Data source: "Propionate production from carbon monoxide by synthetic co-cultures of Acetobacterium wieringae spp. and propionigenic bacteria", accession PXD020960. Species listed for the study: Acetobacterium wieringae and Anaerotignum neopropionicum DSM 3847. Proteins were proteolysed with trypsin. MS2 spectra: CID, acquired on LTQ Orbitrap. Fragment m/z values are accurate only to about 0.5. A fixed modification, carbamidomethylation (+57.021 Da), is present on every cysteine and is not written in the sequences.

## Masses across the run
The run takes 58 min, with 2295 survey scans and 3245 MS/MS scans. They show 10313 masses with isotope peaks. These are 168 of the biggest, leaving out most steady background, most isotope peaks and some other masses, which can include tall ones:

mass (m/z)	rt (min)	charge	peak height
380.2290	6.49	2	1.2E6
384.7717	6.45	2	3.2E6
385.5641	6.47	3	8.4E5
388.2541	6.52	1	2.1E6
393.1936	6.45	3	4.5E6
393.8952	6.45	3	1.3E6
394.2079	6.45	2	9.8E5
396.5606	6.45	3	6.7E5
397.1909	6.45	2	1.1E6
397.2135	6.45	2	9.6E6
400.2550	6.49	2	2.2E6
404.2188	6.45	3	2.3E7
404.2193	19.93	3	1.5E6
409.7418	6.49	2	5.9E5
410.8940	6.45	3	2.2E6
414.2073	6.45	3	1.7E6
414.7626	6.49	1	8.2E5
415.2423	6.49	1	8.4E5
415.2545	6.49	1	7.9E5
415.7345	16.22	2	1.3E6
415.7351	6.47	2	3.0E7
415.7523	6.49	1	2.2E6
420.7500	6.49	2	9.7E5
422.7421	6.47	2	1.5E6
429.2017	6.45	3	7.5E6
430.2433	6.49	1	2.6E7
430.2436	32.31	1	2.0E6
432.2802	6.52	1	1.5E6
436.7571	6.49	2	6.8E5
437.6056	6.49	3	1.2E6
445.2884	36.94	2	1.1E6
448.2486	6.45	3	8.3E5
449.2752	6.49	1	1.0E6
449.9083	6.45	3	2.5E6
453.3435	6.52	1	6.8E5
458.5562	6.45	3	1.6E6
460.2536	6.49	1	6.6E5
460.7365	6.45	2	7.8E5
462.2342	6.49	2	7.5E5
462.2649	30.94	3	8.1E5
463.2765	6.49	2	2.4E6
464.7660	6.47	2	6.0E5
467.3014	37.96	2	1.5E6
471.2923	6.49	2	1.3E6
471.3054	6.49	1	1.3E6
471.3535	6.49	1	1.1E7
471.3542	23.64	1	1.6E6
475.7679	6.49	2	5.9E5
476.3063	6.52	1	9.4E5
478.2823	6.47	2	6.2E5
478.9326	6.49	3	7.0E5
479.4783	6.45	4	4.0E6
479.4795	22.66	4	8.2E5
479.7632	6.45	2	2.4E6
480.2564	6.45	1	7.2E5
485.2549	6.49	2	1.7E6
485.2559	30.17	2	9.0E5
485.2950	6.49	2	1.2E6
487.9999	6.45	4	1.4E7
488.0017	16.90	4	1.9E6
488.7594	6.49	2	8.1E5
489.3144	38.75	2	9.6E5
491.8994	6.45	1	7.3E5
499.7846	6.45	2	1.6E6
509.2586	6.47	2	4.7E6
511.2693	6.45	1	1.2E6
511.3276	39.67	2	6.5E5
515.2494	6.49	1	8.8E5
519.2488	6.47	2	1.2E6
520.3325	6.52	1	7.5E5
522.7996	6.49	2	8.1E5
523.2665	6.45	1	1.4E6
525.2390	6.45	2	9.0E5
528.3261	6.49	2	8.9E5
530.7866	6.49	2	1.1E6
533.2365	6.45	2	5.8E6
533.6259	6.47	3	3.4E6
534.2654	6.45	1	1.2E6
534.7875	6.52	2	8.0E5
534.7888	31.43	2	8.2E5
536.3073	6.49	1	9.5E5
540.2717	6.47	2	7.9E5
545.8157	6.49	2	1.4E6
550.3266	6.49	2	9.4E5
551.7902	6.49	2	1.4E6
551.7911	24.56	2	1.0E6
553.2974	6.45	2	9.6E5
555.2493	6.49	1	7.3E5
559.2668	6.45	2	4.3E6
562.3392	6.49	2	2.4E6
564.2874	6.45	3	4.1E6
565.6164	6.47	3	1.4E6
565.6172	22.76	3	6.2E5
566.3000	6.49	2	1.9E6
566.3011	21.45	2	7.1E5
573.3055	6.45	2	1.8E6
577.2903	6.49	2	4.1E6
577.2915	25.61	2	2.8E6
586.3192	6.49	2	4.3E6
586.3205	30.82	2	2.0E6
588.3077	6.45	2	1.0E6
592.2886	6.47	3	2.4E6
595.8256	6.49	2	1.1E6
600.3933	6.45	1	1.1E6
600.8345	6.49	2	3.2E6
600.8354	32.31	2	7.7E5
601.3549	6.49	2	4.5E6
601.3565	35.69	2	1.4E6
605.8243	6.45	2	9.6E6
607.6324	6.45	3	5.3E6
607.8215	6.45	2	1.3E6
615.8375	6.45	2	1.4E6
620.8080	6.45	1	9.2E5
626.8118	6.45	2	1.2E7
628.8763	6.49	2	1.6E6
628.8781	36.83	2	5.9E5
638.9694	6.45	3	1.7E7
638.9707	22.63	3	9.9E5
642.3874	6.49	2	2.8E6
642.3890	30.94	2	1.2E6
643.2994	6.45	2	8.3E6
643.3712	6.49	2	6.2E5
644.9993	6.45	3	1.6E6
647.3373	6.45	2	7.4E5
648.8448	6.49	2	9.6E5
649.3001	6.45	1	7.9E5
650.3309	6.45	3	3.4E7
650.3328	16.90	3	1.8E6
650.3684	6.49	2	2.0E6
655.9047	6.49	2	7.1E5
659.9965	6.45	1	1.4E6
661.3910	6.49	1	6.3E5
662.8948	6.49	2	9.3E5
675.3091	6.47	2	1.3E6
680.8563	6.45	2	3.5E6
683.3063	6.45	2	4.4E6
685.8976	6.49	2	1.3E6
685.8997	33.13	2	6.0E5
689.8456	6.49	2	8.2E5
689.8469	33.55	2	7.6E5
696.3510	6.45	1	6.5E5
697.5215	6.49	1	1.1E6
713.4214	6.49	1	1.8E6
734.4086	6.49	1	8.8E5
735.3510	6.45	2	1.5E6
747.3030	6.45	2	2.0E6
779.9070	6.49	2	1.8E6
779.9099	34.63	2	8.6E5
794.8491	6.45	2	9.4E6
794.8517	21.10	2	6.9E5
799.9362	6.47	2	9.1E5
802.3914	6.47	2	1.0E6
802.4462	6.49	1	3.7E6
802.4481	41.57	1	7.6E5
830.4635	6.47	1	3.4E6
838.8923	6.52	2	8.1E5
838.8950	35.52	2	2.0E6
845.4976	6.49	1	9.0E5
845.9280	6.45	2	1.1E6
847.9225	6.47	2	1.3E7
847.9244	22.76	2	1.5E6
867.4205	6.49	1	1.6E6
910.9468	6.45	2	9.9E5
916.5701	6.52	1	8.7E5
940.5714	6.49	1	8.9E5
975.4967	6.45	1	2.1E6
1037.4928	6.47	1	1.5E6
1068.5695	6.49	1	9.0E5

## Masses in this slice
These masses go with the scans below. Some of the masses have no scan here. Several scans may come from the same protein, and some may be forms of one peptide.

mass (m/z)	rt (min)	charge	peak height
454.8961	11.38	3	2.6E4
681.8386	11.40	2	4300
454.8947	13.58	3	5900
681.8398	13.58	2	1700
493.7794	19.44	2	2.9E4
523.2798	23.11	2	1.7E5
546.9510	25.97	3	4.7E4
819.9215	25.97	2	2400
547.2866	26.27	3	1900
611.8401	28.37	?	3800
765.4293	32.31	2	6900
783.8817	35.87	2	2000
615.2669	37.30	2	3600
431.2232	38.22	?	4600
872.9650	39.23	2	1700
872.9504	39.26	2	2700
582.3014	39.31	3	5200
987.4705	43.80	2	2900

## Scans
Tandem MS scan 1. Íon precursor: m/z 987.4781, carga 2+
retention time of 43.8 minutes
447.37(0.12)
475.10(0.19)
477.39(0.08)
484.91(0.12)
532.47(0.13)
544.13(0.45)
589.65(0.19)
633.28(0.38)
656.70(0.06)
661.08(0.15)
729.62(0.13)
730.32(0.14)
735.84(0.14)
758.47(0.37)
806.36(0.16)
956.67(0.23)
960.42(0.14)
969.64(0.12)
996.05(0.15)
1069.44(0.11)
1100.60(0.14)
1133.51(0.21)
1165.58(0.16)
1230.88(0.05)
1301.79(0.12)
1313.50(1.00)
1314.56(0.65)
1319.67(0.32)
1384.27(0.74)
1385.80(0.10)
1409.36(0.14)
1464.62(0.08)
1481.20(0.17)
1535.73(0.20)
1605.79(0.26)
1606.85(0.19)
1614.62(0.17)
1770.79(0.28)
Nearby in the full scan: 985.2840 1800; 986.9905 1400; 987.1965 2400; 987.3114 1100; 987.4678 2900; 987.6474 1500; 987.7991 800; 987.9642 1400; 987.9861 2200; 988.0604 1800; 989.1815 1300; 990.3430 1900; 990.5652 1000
Fragment annotation: 1069.44 [y10], 1313.50 [y12 +PF], 1384.27 [y13 +A], 1614.62 [y15 +DD], 475.10 [b4], 661.08 [b6 +DA], 758.47 [b7 +P], 1133.51 [b10 +FLD], 1770.79 [b16], 1464.62 [b13-17], 1605.79 [b15-18], 633.28 [a6], 730.32 [a7], 1314.56 [y12+i], 1606.85 [b15-18+i]
What it could be:
1) IM[Oxidation]VDDAPFLDGQYAAFGK - very high, 99%

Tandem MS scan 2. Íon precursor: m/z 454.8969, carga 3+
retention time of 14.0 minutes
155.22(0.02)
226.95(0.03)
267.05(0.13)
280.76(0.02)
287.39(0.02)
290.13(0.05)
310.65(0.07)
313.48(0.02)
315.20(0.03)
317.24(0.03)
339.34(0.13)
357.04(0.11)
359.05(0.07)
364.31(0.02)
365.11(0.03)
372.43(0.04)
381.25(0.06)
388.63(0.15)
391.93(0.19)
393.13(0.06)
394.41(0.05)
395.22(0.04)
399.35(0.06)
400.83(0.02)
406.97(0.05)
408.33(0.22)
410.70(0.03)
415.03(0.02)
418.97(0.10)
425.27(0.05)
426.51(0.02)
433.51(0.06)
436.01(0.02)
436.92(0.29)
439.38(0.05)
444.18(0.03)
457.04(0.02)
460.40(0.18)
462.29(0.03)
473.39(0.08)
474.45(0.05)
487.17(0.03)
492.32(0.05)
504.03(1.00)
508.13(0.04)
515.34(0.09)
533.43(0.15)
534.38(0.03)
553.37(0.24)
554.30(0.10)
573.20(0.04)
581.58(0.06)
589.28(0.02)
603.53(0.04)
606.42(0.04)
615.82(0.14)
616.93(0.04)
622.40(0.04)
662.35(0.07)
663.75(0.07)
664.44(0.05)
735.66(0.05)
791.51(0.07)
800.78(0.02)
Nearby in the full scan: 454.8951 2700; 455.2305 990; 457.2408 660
Fragment annotation: 462.29 [y4], 533.43 [y5 +A], 662.35 [y6 +E], 791.51 [y7 +E], 460.40 [y8(2+) +K], 504.03 [y9(2+) +S], 553.37 [y10(2+) +V], 357.04 [b3 +EQV], 515.34 [y5-18], 339.34 [b3-18], 534.38 [y5+i]
What it could be:
1) EQVSKEEADSIK - very high, 99%

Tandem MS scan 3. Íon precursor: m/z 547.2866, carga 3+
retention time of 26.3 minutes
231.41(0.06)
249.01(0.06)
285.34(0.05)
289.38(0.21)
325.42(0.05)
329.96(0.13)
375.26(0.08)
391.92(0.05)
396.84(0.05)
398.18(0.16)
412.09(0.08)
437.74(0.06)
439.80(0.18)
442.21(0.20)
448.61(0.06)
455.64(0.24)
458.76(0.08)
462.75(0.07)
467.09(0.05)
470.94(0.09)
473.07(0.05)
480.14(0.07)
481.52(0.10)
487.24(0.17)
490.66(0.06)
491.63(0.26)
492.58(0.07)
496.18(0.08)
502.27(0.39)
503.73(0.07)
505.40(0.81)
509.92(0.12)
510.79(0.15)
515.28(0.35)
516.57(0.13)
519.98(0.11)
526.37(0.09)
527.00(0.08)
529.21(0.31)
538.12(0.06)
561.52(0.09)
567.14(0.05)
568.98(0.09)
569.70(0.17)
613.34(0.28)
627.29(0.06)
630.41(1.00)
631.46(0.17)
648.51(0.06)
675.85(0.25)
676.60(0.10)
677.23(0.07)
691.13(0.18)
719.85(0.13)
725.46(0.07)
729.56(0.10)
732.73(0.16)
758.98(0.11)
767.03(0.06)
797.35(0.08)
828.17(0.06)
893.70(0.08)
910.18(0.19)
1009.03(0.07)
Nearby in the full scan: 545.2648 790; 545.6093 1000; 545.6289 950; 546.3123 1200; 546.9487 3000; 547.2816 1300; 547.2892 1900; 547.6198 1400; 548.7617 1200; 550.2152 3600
Fragment annotation: 289.38 [y2 +NR], 502.27 [y4 +NV], 630.41 [y5 +Q], 729.56 [y6 +V], 797.35 [b7], 455.64 [b8(2+) +I], 505.40 [b9(2+) +V], 569.70 [b10(2+) +Q], 675.85 [b12(2+) +NV], 613.34 [y5-17], 631.46 [y5+i]
What it could be:
1) ANIHVDM[Oxidation]IVQNVNR at M+1 - very high, 98%

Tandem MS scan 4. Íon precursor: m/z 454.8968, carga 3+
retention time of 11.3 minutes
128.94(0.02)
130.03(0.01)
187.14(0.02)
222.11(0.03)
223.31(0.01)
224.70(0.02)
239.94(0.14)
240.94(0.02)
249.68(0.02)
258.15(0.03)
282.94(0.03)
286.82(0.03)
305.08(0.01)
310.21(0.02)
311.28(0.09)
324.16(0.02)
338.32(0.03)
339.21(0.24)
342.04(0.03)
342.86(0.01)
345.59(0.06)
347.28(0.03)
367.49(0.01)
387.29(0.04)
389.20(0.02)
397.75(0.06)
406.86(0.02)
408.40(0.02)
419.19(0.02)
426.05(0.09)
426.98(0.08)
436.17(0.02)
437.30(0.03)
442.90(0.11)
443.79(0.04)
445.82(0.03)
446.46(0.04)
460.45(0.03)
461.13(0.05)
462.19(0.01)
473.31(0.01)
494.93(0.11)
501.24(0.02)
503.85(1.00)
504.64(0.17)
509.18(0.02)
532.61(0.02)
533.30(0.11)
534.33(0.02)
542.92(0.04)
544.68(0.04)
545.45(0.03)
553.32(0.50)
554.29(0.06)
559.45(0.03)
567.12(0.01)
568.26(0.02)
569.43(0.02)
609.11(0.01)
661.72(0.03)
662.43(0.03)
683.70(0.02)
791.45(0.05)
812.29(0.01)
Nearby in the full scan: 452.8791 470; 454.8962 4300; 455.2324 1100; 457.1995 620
The same precursor as scan 2, but 3 min earlier. Shared peaks include scan 2's y5, y6, y7, y8(2+), y9(2+) and y10(2+).
Fragment annotation: 347.28 [y3 +SIK], 533.30 [y5 +AD], 662.43 [y6 +E], 791.45 [y7 +E], 460.45 [y8(2+) +K], 503.85 [y9(2+) +S], 553.32 [y10(2+) +V], 258.15 [b2 +EQ], 494.93 [y9-18(2+)], 239.94 [b2-18], 339.21 [b3-18], 426.05 [b4-18], 534.33 [y5+i]
What it could be:
1) EQVSKEEADSIK - very high, 99%

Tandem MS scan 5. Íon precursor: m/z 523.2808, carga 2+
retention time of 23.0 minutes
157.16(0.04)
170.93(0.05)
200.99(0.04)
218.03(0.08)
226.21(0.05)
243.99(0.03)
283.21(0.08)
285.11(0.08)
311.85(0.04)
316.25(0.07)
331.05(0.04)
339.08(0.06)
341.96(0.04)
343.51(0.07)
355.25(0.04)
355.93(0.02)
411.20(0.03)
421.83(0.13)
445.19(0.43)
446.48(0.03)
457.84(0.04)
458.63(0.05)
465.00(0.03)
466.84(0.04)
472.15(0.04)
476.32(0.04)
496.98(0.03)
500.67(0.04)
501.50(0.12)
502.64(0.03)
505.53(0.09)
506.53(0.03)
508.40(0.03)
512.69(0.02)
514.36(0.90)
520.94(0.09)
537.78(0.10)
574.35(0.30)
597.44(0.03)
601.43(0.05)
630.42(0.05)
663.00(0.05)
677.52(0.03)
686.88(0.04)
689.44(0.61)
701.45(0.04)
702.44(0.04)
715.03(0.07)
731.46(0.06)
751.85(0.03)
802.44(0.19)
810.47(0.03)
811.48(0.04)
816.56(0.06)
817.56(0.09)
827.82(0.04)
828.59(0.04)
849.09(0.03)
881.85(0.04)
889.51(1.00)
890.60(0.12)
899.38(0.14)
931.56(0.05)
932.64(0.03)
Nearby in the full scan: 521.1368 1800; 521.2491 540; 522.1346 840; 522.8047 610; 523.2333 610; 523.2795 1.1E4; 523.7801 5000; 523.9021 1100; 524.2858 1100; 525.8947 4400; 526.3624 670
Fragment annotation: 218.03 [y2 +AK], 445.19 [y4 +NI], 574.35 [y5 +E], 689.44 [y6 +D], 802.44 [y7 +L], 889.51 [y8 +S], 157.16 [b2 +GV], 243.99 [b3 +S], 472.15 [b5 +LD], 601.43 [b6 +E], 899.38 [b9 +NIA], 226.21 [b3-18], 339.08 [b4-18], 810.47 [b8-18], 811.48 [b8-17], 514.36 [p-18(2+)], 890.60 [y8+i]
What it could be:
1) GVSLDENIAK - very high, 99%

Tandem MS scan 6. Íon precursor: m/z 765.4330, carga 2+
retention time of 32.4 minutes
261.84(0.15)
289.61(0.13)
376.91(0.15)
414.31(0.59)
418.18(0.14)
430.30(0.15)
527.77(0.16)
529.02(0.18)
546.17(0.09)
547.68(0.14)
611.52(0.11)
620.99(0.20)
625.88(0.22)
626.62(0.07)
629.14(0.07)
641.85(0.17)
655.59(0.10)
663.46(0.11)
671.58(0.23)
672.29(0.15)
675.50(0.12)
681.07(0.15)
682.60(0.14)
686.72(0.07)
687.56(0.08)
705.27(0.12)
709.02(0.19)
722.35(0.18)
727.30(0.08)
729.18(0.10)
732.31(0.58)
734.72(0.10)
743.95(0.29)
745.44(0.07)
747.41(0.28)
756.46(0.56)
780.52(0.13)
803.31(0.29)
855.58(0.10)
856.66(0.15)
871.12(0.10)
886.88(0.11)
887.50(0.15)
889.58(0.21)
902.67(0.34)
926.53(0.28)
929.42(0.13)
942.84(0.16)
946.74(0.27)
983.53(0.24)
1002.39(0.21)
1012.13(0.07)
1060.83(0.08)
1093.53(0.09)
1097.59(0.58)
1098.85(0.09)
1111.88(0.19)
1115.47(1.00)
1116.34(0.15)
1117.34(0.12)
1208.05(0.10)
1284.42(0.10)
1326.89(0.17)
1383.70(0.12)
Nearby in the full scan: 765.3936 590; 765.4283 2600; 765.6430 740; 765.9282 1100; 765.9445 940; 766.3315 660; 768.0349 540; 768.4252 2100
Fragment annotation: 418.18 [y4], 732.31 [y7 +NAE], 803.31 [y8 +A], 902.67 [y9 +V], 672.29 [y14(2+)], 727.30 [b8], 983.53 [b11 +ANA], 1383.70 [b15], 780.52 [b9-18], 430.30 [a5], 756.46 [p-18(2+)]
What it could be:
1) SVIGTGIVANAEIASK - very high, 99%

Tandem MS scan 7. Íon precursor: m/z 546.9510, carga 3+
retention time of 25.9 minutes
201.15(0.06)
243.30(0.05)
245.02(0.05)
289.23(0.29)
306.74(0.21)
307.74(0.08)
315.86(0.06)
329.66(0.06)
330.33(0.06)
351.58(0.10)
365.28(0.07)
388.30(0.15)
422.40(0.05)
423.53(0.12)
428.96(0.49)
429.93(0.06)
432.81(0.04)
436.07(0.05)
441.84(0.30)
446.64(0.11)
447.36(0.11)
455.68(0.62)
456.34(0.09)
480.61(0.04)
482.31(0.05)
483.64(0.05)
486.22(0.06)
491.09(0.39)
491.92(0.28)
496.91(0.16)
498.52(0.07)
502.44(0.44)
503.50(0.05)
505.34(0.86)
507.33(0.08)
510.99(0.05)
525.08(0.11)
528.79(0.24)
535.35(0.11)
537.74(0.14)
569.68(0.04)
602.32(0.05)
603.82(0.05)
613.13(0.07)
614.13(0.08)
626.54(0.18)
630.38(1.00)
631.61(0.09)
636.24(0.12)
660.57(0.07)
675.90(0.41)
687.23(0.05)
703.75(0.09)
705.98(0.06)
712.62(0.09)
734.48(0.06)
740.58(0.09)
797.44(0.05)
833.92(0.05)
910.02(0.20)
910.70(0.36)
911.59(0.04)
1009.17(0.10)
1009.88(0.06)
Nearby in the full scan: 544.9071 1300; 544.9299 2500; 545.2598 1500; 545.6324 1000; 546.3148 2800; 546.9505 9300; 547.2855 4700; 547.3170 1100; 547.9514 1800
Fragment annotation: 289.23 [y2 +NR], 388.30 [y3 +V], 502.44 [y4 +N], 630.38 [y5 +Q], 315.86 [y5(2+)], 365.28 [y6(2+) +V], 602.32 [y10(2+)], 535.35 [b5], 797.44 [b7 +DM[Oxidation]], 455.68 [b8(2+) +I], 505.34 [b9(2+) +V], 626.54 [b11(2+) +QN], 675.90 [b12(2+) +V], 507.33 [a5], 503.50 [y4+i]
What it could be:
1) ANIHVDM[Oxidation]IVQNVNR - high, 95%

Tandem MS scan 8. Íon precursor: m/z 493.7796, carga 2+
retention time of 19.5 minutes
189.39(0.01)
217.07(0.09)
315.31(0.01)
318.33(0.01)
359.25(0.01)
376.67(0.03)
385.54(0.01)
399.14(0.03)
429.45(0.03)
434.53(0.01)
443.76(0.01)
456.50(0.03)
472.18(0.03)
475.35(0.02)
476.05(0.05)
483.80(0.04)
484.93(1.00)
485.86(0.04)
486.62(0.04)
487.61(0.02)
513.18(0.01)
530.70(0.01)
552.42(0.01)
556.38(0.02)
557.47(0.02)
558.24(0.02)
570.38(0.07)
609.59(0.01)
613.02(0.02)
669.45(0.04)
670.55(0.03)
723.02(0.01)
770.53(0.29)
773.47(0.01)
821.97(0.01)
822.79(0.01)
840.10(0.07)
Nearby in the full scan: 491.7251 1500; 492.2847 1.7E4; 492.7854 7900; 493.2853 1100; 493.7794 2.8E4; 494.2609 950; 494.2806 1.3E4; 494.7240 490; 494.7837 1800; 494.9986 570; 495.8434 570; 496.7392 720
Fragment annotation: 359.25 [y3 +IVK], 570.38 [y5 +NP], 669.45 [y6 +V], 770.53 [y7 +T], 217.07 [b2 +SE], 399.14 [b4-18], 484.93 [p-18(2+)]
What it could be:
1) SETVNPIVK - very high, 99%

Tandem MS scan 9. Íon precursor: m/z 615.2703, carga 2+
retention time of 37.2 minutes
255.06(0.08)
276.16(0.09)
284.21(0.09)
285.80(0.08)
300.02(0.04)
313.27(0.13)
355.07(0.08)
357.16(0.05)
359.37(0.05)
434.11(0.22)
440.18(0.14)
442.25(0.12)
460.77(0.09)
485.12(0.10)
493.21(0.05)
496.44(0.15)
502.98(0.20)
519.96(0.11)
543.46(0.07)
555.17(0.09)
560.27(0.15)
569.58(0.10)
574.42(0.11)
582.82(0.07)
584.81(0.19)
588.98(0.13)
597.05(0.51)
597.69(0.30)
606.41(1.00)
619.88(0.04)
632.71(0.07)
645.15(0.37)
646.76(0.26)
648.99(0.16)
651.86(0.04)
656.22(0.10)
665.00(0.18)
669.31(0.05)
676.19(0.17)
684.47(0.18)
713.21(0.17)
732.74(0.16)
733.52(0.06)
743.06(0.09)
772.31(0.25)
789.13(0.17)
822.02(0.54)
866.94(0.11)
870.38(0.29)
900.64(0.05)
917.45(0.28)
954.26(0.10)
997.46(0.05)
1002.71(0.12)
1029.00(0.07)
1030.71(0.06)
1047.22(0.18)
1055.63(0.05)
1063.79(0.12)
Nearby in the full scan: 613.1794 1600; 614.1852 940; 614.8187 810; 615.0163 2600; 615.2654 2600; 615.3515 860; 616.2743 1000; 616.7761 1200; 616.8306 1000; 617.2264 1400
Fragment annotation: 313.27 [y2 +FF], 656.22 [y6], 743.06 [y7 +S], 954.26 [y9 +PN], 276.16 [b3 +SGM], 645.15 [b7], 789.13 [b9 +GS], 917.45 [b10 +Q], 355.07 [b4-18], 606.41 [p-18(2+)]
What it could be:
1) SGMPNSAGSQFF - very high, 98%

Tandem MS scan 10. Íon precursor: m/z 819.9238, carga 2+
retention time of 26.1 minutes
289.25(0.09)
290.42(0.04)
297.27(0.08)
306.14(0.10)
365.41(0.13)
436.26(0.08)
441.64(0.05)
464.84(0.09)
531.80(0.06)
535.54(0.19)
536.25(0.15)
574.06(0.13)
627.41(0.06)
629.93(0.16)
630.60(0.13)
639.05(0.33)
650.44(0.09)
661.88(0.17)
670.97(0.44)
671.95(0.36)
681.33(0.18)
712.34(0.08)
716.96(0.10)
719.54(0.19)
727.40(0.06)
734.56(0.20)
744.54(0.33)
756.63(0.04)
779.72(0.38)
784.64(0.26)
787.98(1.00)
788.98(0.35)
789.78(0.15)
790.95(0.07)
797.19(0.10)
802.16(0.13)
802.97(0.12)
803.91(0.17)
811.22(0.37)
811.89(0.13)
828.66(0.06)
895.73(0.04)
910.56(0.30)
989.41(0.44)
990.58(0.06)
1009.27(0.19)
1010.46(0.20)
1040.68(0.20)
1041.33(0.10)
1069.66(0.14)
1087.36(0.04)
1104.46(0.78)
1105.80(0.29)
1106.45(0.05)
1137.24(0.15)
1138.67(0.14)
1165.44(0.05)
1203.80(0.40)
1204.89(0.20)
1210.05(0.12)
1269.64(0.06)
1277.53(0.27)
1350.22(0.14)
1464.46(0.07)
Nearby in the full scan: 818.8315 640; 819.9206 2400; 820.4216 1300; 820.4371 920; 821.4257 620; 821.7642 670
Same neutral mass as scan 7, in a different charge state and at about the same time. Shared peaks include scan 7's b5, b7 and y2.
Fragment annotation: 289.25 [y2 +NR], 989.41 [y8], 1104.46 [y9 +D], 1203.80 [y10 +V], 670.97 [y11(2+) +H], 727.40 [y12(2+) +I], 784.64 [y13(2+) +N], 436.26 [b4], 535.54 [b5 +V], 650.44 [b6 +D], 797.19 [b7 +M[Oxidation]], 910.56 [b8 +I], 712.34 [y6-17], 1087.36 [y9-17], 811.22 [p-18(2+)], 990.58 [y8+i], 1204.89 [y10+i]
What it could be:
1) ANIHVDM[Oxidation]IVQNVNR - very high, 99%

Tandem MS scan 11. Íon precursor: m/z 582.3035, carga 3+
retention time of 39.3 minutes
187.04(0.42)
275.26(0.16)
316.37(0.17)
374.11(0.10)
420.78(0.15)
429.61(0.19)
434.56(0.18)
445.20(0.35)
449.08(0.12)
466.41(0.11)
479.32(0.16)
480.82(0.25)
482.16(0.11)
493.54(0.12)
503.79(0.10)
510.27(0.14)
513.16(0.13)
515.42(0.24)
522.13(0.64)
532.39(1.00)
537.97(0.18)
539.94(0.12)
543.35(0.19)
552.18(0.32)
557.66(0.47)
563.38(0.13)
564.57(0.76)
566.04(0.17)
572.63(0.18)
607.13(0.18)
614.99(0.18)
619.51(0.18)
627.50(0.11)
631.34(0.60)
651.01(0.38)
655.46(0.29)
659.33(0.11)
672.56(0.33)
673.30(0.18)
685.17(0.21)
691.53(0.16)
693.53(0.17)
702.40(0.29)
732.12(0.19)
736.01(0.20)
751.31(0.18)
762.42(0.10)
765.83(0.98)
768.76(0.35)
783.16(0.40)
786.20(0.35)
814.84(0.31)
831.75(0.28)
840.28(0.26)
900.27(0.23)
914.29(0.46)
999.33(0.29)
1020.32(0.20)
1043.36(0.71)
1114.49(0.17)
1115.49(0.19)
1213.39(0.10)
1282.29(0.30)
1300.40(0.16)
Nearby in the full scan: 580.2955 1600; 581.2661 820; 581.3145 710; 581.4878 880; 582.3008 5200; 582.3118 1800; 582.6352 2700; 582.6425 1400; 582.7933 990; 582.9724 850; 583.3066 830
Fragment annotation: 275.26 [y2 +QK], 445.20 [y4 +VA], 532.39 [y5 +S], 631.34 [y6 +V], 316.37 [y6(2+)], 702.40 [y7 +A], 659.33 [y12(2+)], 765.83 [y14(2+) +DV], 673.30 [b6], 786.20 [b7 +L], 914.29 [b8 +Q], 1043.36 [b9 +E], 522.13 [b9(2+)], 1114.49 [b10 +A], 557.66 [b10(2+)], 1213.39 [b11 +V], 607.13 [b11(2+)], 1300.40 [b12 +S], 651.01 [b12(2+)], 736.01 [b14(2+) +VA], 513.16 [b9-18(2+)], 691.53 [b13-18(2+)], 187.04 [a2]
What it could be:
1) TIDVDELQEAVSVAQK - very high, 99%

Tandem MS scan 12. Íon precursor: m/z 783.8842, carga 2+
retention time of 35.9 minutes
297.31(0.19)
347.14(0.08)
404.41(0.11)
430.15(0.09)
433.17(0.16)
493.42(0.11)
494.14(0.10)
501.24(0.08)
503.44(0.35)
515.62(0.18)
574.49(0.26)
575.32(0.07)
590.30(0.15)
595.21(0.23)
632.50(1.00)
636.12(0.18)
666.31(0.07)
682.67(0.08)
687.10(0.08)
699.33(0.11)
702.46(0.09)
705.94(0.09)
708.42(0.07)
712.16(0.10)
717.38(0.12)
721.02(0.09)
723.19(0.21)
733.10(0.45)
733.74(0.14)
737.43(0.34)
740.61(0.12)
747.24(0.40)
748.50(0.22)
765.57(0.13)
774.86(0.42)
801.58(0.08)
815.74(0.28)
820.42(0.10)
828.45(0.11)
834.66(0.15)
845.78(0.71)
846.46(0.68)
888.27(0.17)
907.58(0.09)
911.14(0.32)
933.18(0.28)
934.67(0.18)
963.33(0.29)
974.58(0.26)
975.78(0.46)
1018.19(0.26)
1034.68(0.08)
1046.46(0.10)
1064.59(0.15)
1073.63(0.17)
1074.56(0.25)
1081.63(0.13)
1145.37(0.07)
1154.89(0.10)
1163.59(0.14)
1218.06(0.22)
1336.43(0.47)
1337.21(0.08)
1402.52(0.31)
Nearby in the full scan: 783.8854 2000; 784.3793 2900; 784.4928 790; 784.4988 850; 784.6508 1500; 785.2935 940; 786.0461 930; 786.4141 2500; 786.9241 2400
Fragment annotation: 347.14 [y3 +AEK], 404.41 [y4 +G], 503.44 [y5 +V], 632.50 [y6 +E], 733.10 [y7 +T], 846.46 [y8 +L], 975.78 [y9 +E], 1074.56 [y10 +V], 595.21 [y11(2+) +D], 1336.43 [y12 +F], 493.42 [b4], 1064.59 [b9], 1163.59 [b10 +V], 828.45 [y8-18], 1046.46 [b9-18], 1145.37 [b10-18], 1402.52 [b13-18], 774.86 [p-18(2+)]
What it could be:
1) TEFDVELTEVGAEK - very high, 99%

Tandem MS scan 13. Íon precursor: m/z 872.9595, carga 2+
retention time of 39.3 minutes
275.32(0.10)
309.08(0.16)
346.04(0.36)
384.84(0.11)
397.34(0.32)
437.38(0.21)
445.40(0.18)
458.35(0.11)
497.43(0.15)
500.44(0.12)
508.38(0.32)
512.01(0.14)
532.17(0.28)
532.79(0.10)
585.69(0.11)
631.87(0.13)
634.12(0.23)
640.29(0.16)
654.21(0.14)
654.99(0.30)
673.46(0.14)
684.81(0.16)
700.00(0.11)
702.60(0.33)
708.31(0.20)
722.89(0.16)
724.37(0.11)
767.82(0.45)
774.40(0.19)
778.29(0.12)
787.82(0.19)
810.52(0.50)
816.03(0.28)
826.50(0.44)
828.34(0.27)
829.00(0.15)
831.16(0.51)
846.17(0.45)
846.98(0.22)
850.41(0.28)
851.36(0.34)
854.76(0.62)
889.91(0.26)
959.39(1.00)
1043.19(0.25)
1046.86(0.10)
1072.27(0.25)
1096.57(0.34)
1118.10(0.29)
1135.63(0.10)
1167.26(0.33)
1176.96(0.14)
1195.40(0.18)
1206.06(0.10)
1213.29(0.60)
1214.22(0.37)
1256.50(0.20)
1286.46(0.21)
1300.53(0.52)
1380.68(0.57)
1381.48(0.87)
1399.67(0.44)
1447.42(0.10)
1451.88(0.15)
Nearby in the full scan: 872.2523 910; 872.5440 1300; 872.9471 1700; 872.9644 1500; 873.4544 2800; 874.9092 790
The same neutral mass as scan 11, in a different charge state and at about the same time. Recurring here: scan 11's b9, b11, b12, y4 and y5.
Fragment annotation: 346.04 [y3 +AQK], 445.40 [y4 +V], 532.17 [y5 +S], 831.16 [y8 +EAV], 959.39 [y9 +Q], 1072.27 [y10 +L], 708.31 [y13(2+) +VDE], 1043.19 [b9], 1213.29 [b11 +AV], 1300.53 [b12 +S], 1399.67 [b13 +V], 1195.40 [b11-18], 1381.48 [b13-18], 1214.22 [b11+i]
What it could be:
1) TIDVDELQEAVSVAQK - very high, 99%

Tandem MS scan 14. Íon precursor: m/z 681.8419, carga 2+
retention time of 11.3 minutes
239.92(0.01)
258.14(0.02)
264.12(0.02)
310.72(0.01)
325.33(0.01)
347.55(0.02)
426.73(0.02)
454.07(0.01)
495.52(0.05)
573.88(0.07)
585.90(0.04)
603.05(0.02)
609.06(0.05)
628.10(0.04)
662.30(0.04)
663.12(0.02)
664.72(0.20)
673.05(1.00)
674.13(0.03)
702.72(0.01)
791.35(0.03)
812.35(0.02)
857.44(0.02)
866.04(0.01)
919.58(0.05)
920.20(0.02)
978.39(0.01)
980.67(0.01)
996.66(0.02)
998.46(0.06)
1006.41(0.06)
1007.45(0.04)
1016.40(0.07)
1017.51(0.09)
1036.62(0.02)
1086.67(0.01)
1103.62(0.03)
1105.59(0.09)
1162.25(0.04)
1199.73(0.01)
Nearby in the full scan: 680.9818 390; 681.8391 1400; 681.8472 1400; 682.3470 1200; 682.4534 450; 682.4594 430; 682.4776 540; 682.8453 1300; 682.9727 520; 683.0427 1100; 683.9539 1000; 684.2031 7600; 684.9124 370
Fragment annotation: 662.30 [y6], 791.35 [y7 +E], 919.58 [y8 +K], 1006.41 [y9 +S], 1105.59 [y10 +V], 1016.40 [b9], 1103.62 [b10 +S], 812.35 [b7-18], 998.46 [b9-18], 673.05 [p-18(2+)], 663.12 [y6+i], 1007.45 [y9+i]
What it could be:
1) EQVSKEEADSIK - very high, 99%

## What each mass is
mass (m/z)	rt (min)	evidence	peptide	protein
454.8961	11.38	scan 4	EQVSKEEADSIK	rplL
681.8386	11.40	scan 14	EQVSKEEADSIK	rplL
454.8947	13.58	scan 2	EQVSKEEADSIK	rplL
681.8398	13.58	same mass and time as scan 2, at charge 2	EQVSKEEADSIK	rplL
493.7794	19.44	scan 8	SETVNPIVK	Peptidyl-prolyl cis-trans isomerase (A0A5D0WRC7)
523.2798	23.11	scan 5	GVSLDENIAK	Aspartokinase (A0ABY6HF21)
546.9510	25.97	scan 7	ANIHVDM[Oxidation]IVQNVNR	Aspartokinase (A0ABY6HF21)
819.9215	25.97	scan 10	ANIHVDM[Oxidation]IVQNVNR	Aspartokinase (A0ABY6HF21)
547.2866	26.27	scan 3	ANIHVDM[Oxidation]IVQNVNR at M+1	Aspartokinase (A0ABY6HF21)
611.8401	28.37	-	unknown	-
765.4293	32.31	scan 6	SVIGTGIVANAEIASK	Aspartokinase (A0ABY6HF21)
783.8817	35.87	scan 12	TEFDVELTEVGAEK	rplL
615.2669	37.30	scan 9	SGMPNSAGSQFF	Peptidyl-prolyl cis-trans isomerase (A0A5D0WRC7)
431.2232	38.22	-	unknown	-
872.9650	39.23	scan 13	TIDVDELQEAVSVAQK	Aspartokinase (A0ABY6HF21)
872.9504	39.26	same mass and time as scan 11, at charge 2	TIDVDELQEAVSVAQK	Aspartokinase (A0ABY6HF21)
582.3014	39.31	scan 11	TIDVDELQEAVSVAQK	Aspartokinase (A0ABY6HF21)
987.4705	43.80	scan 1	IM[Oxidation]VDDAPFLDGQYAAFGK	Peptidyl-prolyl cis-trans isomerase (A0A5D0WRC7)

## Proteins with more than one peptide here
- Scans 1, 8 and 9: 3 peptides of Peptidyl-prolyl cis-trans isomerase (FXB42_05955, A0A5D0WRC7, Acetobacterium wieringae). These scans cover residues 2-10 and 100-129 of its 164 residues.
- Scans 2, 4, 12 and 14: 2 peptides of Large ribosomal subunit protein bL12 (rplL, A0A136WBP3, Anaerotignum neopropionicum). These scans cover residues 54-67 and 98-109 of its 122 residues.
- Scans 3, 5, 6, 7, 10, 11 and 13: 4 peptides of Aspartokinase (LNN31_01455, A0ABY6HF21, Acetobacterium wieringae). These scans cover residues 254-263, 286-299, 308-323 and 343-358 of its 402 residues.